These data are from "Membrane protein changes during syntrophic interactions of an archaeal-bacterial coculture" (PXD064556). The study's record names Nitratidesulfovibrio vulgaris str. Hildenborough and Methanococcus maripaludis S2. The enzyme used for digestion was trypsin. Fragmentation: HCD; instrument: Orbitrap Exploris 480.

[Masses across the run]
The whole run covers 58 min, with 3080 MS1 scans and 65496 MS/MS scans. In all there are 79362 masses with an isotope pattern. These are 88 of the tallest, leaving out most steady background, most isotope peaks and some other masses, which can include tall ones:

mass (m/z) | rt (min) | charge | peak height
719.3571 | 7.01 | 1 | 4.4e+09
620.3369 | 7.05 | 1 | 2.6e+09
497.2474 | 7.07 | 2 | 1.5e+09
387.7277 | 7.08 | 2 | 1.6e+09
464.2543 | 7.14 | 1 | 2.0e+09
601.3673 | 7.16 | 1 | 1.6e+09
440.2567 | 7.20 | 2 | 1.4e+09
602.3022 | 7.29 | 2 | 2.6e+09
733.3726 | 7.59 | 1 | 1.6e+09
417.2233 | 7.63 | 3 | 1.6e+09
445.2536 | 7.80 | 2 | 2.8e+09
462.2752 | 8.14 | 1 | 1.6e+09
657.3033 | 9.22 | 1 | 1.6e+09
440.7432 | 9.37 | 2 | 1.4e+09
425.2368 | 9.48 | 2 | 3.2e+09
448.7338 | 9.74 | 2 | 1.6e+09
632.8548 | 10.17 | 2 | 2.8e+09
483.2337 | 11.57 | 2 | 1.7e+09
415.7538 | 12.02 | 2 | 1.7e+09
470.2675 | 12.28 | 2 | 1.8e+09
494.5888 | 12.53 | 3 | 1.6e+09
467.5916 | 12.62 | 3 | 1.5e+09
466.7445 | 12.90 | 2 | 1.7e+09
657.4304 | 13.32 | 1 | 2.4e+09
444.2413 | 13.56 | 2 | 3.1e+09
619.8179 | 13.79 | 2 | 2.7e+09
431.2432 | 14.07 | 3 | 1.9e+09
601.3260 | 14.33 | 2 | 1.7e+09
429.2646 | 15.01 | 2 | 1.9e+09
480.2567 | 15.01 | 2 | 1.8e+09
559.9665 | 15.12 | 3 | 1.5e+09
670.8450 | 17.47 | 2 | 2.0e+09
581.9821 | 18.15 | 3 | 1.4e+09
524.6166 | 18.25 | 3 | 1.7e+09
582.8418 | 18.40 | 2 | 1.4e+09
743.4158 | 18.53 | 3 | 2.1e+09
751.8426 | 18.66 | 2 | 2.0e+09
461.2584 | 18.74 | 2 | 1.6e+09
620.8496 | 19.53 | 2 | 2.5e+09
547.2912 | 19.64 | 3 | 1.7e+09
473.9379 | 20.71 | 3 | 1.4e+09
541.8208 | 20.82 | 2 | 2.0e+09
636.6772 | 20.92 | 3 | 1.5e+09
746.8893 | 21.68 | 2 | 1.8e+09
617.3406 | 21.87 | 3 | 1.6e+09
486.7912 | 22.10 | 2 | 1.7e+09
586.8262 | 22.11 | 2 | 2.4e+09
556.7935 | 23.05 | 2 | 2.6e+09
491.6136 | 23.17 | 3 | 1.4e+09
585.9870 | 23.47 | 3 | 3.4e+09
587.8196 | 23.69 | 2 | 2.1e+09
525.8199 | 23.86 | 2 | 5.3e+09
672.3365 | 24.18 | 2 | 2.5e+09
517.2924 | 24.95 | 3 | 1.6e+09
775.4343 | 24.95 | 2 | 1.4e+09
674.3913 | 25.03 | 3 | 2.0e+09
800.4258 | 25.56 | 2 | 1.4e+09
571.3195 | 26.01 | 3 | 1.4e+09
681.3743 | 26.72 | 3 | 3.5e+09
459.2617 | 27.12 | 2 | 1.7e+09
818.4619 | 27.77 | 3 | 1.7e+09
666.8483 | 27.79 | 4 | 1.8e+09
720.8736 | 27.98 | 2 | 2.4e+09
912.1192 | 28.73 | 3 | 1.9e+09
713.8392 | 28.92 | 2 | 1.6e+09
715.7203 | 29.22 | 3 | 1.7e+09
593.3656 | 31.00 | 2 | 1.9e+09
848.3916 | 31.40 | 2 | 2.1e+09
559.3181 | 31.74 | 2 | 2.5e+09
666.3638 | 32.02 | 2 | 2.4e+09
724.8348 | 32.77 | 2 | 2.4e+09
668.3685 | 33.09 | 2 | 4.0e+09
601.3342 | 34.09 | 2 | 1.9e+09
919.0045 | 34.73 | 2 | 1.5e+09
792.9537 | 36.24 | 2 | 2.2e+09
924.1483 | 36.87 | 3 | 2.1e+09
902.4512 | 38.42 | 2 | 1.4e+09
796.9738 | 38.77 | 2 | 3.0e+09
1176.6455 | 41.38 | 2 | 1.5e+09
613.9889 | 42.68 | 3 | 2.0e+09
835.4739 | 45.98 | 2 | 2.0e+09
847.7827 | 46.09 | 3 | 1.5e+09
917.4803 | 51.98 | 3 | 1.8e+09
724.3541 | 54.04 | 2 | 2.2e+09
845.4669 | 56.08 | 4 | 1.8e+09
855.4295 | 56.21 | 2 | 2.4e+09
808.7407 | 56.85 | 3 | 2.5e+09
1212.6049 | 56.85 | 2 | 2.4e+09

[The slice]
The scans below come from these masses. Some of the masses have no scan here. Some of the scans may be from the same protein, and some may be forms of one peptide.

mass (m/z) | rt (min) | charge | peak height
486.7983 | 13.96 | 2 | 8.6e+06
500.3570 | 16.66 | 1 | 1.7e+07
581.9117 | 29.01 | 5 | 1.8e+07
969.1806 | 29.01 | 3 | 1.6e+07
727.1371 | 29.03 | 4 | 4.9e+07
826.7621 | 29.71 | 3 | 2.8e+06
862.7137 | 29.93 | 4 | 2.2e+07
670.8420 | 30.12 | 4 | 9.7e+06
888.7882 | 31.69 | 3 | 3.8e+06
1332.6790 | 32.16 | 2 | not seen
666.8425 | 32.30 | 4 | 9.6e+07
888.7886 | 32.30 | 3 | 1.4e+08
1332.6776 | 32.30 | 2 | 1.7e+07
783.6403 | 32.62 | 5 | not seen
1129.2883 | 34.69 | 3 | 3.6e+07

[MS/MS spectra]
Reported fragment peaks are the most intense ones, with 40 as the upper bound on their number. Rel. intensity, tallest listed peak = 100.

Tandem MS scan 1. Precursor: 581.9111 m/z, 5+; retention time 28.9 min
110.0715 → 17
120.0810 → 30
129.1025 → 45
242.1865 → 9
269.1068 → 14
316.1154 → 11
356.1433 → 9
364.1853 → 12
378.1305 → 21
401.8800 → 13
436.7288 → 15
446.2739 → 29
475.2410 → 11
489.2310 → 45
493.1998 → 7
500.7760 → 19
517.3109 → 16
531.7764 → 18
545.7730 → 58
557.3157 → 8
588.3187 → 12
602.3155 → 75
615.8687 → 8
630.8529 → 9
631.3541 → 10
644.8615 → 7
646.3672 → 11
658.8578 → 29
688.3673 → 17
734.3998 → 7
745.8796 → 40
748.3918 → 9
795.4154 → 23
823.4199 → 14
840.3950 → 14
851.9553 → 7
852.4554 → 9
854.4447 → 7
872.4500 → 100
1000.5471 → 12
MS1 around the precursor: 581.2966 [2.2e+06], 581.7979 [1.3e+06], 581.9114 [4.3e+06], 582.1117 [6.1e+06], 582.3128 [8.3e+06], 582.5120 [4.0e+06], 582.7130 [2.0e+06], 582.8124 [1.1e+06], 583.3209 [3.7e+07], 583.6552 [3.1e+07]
Putative peptide: MHSHPLHHLLIVDDFLKPEEAGTLR 99%
Interpreted peaks: 110.07 [imm(H)]; 120.08 [imm(F)]; 242.19 [internal LK]; 269.11 [b2+]; 356.14 [b3+]; 364.19 [b9+++]; 378.13 [internal DDF]; 401.88 [b10+++]; 436.73 [y8++]; 446.27 [y4+]; 489.23 [b8++]; 493.20 [b4+]; 500.78 [y9++]; 517.31 [y5+]; 545.77 [b9++]; 557.32 [y10++]; 602.32 [b10++]; 630.85 [y11++]; 631.35 [y11++ isotope]; 658.86 [b11++]; 688.37 [y12++]; 745.88 [y13++]; 795.42 [y14++]; 823.42 [b14++]; 840.40 [b7+]; 851.96 [y15++]; 852.46 [y15++ isotope]; 854.44 [y8-H2O+]; 872.45 [y8+]; 1000.55 [y9+]

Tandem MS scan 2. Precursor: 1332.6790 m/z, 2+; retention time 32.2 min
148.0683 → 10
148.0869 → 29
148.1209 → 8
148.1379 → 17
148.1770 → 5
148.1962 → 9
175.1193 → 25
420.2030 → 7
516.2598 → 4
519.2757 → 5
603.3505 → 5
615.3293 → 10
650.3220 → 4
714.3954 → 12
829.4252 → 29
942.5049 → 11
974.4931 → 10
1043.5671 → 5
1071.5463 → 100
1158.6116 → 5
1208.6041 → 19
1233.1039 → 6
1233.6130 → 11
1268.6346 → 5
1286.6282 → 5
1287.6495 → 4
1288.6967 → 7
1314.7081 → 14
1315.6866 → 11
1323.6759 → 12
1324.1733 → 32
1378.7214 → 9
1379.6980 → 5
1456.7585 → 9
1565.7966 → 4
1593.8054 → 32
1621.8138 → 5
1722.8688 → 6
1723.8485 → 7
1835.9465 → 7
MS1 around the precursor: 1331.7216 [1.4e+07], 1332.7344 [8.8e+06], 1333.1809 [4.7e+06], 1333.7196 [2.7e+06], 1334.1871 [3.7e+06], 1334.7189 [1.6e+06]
Putative peptide: KAGQMVVDITGGEGIHPPNLMVGGMR 99%
Interpreted peaks: 175.12 [y1+]; 420.20 [y4+]; 516.26 [b5+]; 519.28 [y5+]; 615.33 [b6+]; 650.32 [y6+]; 714.40 [b7+]; 829.43 [b8+]; 942.50 [b9+]; 974.49 [y9+]; 1043.57 [b10+]; 1071.55 [y10+]; 1208.60 [y11+]; 1233.10 [y24++]; 1233.61 [y24++ isotope]; 1268.63 [y25++]; 1286.63 [b13+]; 1323.68 [p-H2O++]; 1324.17 [p-NH3++]; 1378.72 [y13+]; 1456.76 [b15+]; 1593.81 [b16+]; 1621.81 [y16+]; 1722.87 [y17+]; 1835.95 [y18+]

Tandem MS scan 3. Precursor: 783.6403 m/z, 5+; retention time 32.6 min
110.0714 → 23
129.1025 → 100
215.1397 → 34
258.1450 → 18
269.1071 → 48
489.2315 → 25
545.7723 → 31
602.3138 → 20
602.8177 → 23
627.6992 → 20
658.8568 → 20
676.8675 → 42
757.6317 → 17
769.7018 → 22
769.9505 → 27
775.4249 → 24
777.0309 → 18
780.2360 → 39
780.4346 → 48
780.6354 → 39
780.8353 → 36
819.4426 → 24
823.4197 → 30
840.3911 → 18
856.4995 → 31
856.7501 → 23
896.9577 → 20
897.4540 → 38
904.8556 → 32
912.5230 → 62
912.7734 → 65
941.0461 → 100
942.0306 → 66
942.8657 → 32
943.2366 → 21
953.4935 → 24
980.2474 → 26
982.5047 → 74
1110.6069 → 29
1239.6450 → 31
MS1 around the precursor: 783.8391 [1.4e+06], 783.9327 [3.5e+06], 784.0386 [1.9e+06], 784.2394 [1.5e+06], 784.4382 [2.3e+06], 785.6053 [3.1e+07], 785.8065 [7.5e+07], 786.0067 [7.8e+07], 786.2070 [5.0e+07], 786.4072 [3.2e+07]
Against scan 1, the neutral mass is about 1008.65 Da heavier. Shared peaks include that scan's b2+, b7+, b8++, b9++, b10++, b11++ and b14++. Moved by the same mass, divided by the ion's charge: that scan's y8++ to 941.05 (y17++ here).
Putative peptide: MHSHPLHHLLIVDDFLKPEEAGTLRVEGIKLIQK 90%
Interpreted peaks: 110.07 [imm(H)]; 129.10 [y1-H2O+]; 258.15 [y2-NH3+]; 269.11 [b2+]; 489.23 [b8++]; 545.77 [b9++]; 602.31 [b10++]; 602.82 [b10++ isotope]; 627.70 [y17+++]; 658.86 [b11++]; 780.24 [p-NH3^5]; 780.43 [p-NH3^5 isotope]; 780.64 [p-NH3^5 2nd isotope]; 780.84 [p-NH3^5 3rd isotope]; 823.42 [b14++]; 840.39 [b7+]; 896.96 [b15++]; 897.45 [b15++ isotope]; 941.05 [y17++]; 953.49 [b16++]

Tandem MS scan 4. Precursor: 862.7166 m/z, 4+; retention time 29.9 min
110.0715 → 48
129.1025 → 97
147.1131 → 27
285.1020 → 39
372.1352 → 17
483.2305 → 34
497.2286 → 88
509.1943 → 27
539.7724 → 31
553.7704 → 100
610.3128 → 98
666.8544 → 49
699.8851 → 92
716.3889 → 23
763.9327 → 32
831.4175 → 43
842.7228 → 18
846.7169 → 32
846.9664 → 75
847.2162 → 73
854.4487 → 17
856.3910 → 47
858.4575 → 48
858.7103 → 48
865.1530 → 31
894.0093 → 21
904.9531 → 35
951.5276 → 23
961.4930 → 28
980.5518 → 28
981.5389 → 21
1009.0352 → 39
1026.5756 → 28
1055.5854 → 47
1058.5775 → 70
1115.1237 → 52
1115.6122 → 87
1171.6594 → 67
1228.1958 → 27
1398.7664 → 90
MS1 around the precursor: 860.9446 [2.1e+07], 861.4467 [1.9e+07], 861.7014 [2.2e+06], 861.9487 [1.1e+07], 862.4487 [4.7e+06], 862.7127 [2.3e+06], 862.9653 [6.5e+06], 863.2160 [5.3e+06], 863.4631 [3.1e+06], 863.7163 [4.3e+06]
Putative peptide: M[Oxidation]HSHPLHHLLIVDDFLKPEEAGTLRVDAIK 70%; alternatively M[Oxidation]HSHPLHHLLIVDDFLKPEEAGTLRVEGIK 10%; alternatively MH[Oxidation]SHPLHHLLIVDDFLKPEEAGTLRVEGIK 5%
Interpreted peaks (top candidate): 110.07 [imm(H)]; 129.10 [y1-H2O+]; 147.11 [y1+]; 285.10 [b2+]; 372.14 [b3+]; 497.23 [b8++]; 509.19 [b4+]; 553.77 [b9++]; 610.31 [b10++]; 666.85 [b11++]; 699.89 [y13++]; 716.39 [b12++]; 763.93 [y14++]; 831.42 [b14++]; 846.72 [p-CH4SO++++]; 846.97 [p-CH4SO++++ isotope]; 847.22 [p-CH4SO++++ 2nd isotope]; 856.39 [b7+]; 858.46 [p-NH3++++]; 858.71 [p-NH3++++ isotope]; 894.01 [y16++]; 904.95 [b15++]; 951.53 [y17++]; 961.49 [b16++]; 980.55 [y26+++]; 1009.04 [y18++]; 1058.58 [y19++]; 1171.66 [y21++]; 1228.20 [y22++]; 1398.77 [y13+]

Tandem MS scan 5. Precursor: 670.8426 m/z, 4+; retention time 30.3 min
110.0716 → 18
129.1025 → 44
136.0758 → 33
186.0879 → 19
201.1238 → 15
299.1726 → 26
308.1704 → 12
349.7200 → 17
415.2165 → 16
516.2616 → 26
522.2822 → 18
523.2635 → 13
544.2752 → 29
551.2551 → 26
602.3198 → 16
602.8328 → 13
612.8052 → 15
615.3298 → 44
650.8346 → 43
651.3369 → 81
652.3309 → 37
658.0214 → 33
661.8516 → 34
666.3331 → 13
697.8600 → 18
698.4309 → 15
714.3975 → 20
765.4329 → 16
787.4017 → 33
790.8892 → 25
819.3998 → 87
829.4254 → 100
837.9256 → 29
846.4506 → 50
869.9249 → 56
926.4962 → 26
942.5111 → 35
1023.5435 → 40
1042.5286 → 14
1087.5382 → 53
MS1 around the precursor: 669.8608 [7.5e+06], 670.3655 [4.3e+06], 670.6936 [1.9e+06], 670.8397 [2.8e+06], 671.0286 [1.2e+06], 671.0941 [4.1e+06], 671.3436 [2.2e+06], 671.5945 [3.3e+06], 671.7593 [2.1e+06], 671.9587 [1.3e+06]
Compared with scan 2, the neutral mass is about 16.00 Da heavier. The peaks in common include scan 2's b5+, b6+, b7+, b8+ and b9+. Shifted by that mass: scan 2's y10+ to 1087.54.
Putative peptide: KAGQMVVDITGGEGIHPPNLM[Oxidation]VGGMR 60%; alternatively KAGQMVVDITGGEGIHPPNLMVGGM[Oxidation]R 30%
The peaks do not settle the modification site.
Interpreted peaks (top candidate): 110.07 [imm(H)]; 186.09 [internal GQ]; 308.17 [b6++]; 415.22 [b8++]; 516.26 [b5+]; 522.28 [b10++]; 544.28 [y10++]; 612.81 [y11++]; 615.33 [b6+]; 666.33 [p-H2O++++]; 697.86 [y13++]; 714.40 [b7+]; 787.40 [y16-CH4SO++]; 790.89 [y15++]; 819.40 [y16++]; 829.43 [b8+]; 837.93 [y17-CH4SO++]; 869.92 [y17++]; 926.50 [y9-CH4SO+]; 942.51 [b9+]; 1023.54 [y10-CH4SO+]; 1087.54 [y10+]

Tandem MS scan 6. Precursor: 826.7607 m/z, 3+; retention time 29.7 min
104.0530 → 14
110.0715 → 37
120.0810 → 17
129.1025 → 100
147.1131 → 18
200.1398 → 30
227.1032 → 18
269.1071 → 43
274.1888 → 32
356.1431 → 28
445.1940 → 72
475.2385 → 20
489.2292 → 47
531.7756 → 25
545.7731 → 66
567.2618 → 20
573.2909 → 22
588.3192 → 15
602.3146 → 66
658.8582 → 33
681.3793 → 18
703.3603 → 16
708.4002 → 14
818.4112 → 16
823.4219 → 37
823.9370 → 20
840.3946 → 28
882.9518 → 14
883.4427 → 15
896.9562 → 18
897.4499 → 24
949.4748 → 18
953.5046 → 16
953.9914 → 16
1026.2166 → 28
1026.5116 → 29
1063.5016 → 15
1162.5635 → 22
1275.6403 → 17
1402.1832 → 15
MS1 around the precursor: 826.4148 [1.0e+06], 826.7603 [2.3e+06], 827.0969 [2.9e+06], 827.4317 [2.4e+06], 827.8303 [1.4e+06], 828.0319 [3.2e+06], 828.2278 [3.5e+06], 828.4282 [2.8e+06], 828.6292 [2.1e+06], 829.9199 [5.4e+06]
Compared with scan 1, this peptide measures about 427.26 Da lighter. Shared peaks include scan 1's b2+, b3+, b7+, b8++, b9++, b10++, b11++ and b14++. Moved by the same mass: that scan's y8+ to 445.19 (y4+ here), y9+ to 573.29 (y5+ here).
Putative peptide: MHSHPLHHLLIVDDFLKPEEA 99%
Interpreted peaks: 104.05 [imm(M)]; 110.07 [imm(H)]; 120.08 [imm(F)]; 227.10 [internal PE]; 269.11 [b2+]; 356.14 [b3+]; 445.19 [y4+]; 489.23 [b8++]; 545.77 [b9++]; 573.29 [y5+]; 602.31 [b10++]; 658.86 [b11++]; 708.40 [b12++]; 823.42 [b14++]; 840.39 [b7+]; 896.96 [b15++]; 897.45 [b15++ isotope]; 953.50 [b16++]; 1063.50 [y9+]; 1162.56 [y10+]; 1275.64 [y11+]

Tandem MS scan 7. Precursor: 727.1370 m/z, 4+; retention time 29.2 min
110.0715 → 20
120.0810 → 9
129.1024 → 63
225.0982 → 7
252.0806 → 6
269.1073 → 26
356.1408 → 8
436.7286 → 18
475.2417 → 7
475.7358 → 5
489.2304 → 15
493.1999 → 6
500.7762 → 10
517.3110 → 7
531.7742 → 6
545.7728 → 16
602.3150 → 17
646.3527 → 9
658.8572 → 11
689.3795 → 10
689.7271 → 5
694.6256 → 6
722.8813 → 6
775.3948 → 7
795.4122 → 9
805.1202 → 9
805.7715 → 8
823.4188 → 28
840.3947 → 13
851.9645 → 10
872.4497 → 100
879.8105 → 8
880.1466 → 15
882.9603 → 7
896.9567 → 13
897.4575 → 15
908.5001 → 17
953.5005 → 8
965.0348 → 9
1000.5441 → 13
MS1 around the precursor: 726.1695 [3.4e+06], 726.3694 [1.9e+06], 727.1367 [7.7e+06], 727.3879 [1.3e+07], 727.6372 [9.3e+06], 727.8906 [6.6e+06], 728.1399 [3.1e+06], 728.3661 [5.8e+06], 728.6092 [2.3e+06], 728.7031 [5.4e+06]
The same neutral mass as scan 1, in a different charge state and at about the same time. Recurring here: scan 1's b11++, b14++, y5+, y8+, y8++, y9+, y9++ and y14++.
Putative peptide: MHSHPLHHLLIVDDFLKPEEAGTLR 99%
Interpreted peaks: 110.07 [imm(H)]; 120.08 [imm(F)]; 225.10 [internal HS]; 269.11 [b2+]; 356.14 [b3+]; 436.73 [y8++]; 489.23 [b8++]; 493.20 [b4+]; 500.78 [y9++]; 517.31 [y5+]; 545.77 [b9++]; 602.32 [b10++]; 646.35 [y6+]; 658.86 [b11++]; 689.38 [y18+++]; 722.88 [p-NH3++++]; 775.39 [y7+]; 795.41 [y14++]; 805.12 [y21+++]; 823.42 [b14++]; 840.39 [b7+]; 872.45 [y8+]; 879.81 [y23+++]; 880.15 [y23+++ isotope]; 896.96 [b15++]; 897.46 [b15++ isotope]; 908.50 [y16++]; 953.50 [b16++]; 965.03 [y17++]; 1000.54 [y9+]

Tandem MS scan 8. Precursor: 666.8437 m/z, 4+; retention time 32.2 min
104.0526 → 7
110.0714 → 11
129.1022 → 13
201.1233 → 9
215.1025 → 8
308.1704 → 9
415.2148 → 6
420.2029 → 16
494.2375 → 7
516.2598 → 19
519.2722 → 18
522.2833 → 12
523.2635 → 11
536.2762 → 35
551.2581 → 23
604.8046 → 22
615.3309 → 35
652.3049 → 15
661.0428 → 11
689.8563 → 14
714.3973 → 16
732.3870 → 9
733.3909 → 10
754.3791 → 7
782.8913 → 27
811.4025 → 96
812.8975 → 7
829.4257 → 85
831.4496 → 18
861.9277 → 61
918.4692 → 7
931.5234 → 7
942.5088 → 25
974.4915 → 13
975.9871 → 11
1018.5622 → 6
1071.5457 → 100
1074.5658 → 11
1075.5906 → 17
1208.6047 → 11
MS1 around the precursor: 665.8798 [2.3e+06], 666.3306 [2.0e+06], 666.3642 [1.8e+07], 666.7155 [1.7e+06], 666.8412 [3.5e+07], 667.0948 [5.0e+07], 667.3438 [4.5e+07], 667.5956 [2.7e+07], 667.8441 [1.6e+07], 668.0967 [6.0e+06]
The same neutral mass as scan 2, at another charge and at about the same time. Shared peaks include that scan's b7+, b8+, b9+, y4+, y5+, y9+, y10+ and y11+.
Putative peptide: KAGQMVVDITGGEGIHPPNLMVGGMR 99%
Interpreted peaks: 104.05 [imm(M)]; 110.07 [imm(H)]; 215.10 [internal VD]; 308.17 [b6++]; 415.21 [b8++]; 420.20 [y4+]; 516.26 [b5+]; 519.27 [y5+]; 522.28 [b10++]; 536.28 [y10++]; 604.80 [y11++]; 615.33 [b6+]; 689.86 [y13++]; 714.40 [b7+]; 754.38 [y14++]; 782.89 [y15++]; 811.40 [y16++]; 829.43 [b8+]; 861.93 [y17++]; 918.47 [y18++]; 942.51 [b9+]; 974.49 [y9+]; 975.99 [y19++]; 1071.55 [y10+]; 1208.60 [y11+]

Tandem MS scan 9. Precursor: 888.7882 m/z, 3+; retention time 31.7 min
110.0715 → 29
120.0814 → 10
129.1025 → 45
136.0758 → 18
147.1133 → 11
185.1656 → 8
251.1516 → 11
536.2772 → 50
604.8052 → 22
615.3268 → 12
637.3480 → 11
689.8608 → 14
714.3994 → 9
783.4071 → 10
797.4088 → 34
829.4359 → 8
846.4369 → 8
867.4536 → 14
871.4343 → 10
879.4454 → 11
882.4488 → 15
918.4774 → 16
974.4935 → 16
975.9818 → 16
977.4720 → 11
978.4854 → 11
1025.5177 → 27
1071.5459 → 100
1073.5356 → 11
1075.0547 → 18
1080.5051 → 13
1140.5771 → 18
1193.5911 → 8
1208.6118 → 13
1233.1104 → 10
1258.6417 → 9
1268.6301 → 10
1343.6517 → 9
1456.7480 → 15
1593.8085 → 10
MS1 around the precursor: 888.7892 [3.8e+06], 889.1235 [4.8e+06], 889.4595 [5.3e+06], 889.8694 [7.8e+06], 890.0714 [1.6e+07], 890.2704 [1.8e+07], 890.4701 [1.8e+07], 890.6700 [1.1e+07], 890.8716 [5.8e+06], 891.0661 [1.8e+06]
Same neutral mass as scan 2, in a different charge state and at about the same time. Recurring here: that scan's b7+, b15+, b16+, y9+, y10+, y11+, y24++ and y25++.
Putative peptide: KAGQMVVDITGGEGIHPPNLMVGGMR 99%
Interpreted peaks: 110.07 [imm(H)]; 251.15 [internal IH]; 536.28 [y10++]; 604.81 [y11++]; 615.33 [b6+]; 689.86 [y13++]; 714.40 [b7+]; 797.41 [b16++]; 918.48 [y18++]; 974.49 [y9+]; 975.98 [y19++]; 1025.52 [y20++]; 1071.55 [y10+]; 1073.54 [b21++]; 1075.05 [y21++]; 1140.58 [y22++]; 1208.61 [y11+]; 1233.11 [y24++]; 1268.63 [y25++]; 1456.75 [b15+]; 1593.81 [b16+]

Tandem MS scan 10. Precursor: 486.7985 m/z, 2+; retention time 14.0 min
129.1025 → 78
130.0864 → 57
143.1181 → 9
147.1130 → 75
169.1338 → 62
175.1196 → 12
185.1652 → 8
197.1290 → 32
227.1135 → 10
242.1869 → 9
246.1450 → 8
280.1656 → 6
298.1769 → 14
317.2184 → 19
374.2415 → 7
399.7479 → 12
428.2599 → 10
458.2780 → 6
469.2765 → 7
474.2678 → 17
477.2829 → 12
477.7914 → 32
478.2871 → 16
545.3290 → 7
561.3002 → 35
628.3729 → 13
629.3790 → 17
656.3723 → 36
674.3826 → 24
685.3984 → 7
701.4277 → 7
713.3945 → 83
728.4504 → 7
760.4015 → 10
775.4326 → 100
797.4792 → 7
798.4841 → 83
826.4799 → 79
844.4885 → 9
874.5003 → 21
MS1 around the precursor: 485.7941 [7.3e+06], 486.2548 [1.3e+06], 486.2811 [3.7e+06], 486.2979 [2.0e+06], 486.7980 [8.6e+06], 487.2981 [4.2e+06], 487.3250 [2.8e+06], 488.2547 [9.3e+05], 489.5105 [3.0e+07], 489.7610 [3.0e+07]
Putative peptide: GTLRVEGIK 99%
Interpreted peaks: 129.10 [y1-H2O+]; 130.09 [y1-NH3+]; 147.11 [y1+]; 242.19 [y2-H2O+]; 317.22 [y3+]; 428.26 [b4+]; 477.79 [p-H2O++]; 478.29 [p-NH3++]; 545.33 [y5+]; 628.37 [a6+]; 656.37 [b6+]; 685.40 [a7+]; 701.43 [y6+]; 713.39 [b7+]; 797.48 [y7-NH3+]; 798.48 [a8+]; 826.48 [b8+]

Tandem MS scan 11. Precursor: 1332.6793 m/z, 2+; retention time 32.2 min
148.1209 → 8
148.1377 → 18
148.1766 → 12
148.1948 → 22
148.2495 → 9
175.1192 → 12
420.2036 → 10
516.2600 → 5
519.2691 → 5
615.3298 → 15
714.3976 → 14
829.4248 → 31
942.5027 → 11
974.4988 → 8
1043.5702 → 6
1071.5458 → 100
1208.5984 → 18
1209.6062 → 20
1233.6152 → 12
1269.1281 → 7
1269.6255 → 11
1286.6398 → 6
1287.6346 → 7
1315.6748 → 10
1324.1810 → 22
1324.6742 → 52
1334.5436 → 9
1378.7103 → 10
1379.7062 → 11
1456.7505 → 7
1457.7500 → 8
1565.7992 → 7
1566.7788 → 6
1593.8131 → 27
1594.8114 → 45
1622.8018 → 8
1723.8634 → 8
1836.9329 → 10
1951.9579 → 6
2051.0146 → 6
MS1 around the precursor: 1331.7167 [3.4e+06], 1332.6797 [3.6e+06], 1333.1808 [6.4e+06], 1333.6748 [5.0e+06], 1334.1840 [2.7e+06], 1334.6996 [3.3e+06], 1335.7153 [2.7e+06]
The same precursor as scan 2 and at about the same time. Recurring here: that scan's b16+, y1+, y4+, y5+, y9+, y10+, y11+ and y13+.
Putative peptide: KAGQMVVDITGGEGIHPPNLMVGGMR 99%
Interpreted peaks: 175.12 [y1+]; 420.20 [y4+]; 516.26 [b5+]; 519.27 [y5+]; 615.33 [b6+]; 714.40 [b7+]; 829.42 [b8+]; 942.50 [b9+]; 974.50 [y9+]; 1071.55 [y10+]; 1208.60 [y11+]; 1209.61 [y11+ isotope]; 1269.63 [b13-NH3+]; 1286.64 [b13+]; 1287.63 [b13+ isotope]; 1378.71 [y13+]; 1379.71 [y13+ isotope]; 1456.75 [b15+]; 1457.75 [b15+ isotope]; 1593.81 [b16+]; 1594.81 [b16+ isotope]

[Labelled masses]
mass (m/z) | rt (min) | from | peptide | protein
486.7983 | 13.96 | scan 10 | GTLRVEGIK | fruA
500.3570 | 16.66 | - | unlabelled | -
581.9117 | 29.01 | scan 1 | MHSHPLHHLLIVDDFLKPEEAGTLR | fruA
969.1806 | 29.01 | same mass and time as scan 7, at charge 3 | MHSHPLHHLLIVDDFLKPEEAGTLR | fruA
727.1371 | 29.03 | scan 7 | MHSHPLHHLLIVDDFLKPEEAGTLR | fruA
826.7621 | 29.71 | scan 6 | MHSHPLHHLLIVDDFLKPEEA | fruA
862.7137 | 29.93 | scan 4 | M[Oxidation]HSHPLHHLLIVDDFLKPEEAGTLRVDAIK (uncertain) | -
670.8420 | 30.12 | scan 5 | KAGQMVVDITGGEGIHPPNLM[Oxidation]VGGMR (site uncertain) | fruA
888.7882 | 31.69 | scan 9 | KAGQMVVDITGGEGIHPPNLMVGGMR | fruA
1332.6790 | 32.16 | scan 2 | KAGQMVVDITGGEGIHPPNLMVGGMR | fruA
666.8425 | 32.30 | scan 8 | KAGQMVVDITGGEGIHPPNLMVGGMR | fruA
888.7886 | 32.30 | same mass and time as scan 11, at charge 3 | KAGQMVVDITGGEGIHPPNLMVGGMR | fruA
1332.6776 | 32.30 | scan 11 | KAGQMVVDITGGEGIHPPNLMVGGMR | fruA
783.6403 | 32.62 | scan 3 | MHSHPLHHLLIVDDFLKPEEAGTLRVEGIKLIQK | fruA
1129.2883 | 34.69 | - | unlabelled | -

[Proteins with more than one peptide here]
- Scans 1, 2, 3, 5, 6, 7, 8, 9, 10 and 11: 5 peptides of Coenzyme F420 hydrogenase subunit alpha (fruA, Q6LXG9). These scans cover residues 103-136 and 139-164 of its 414 residues.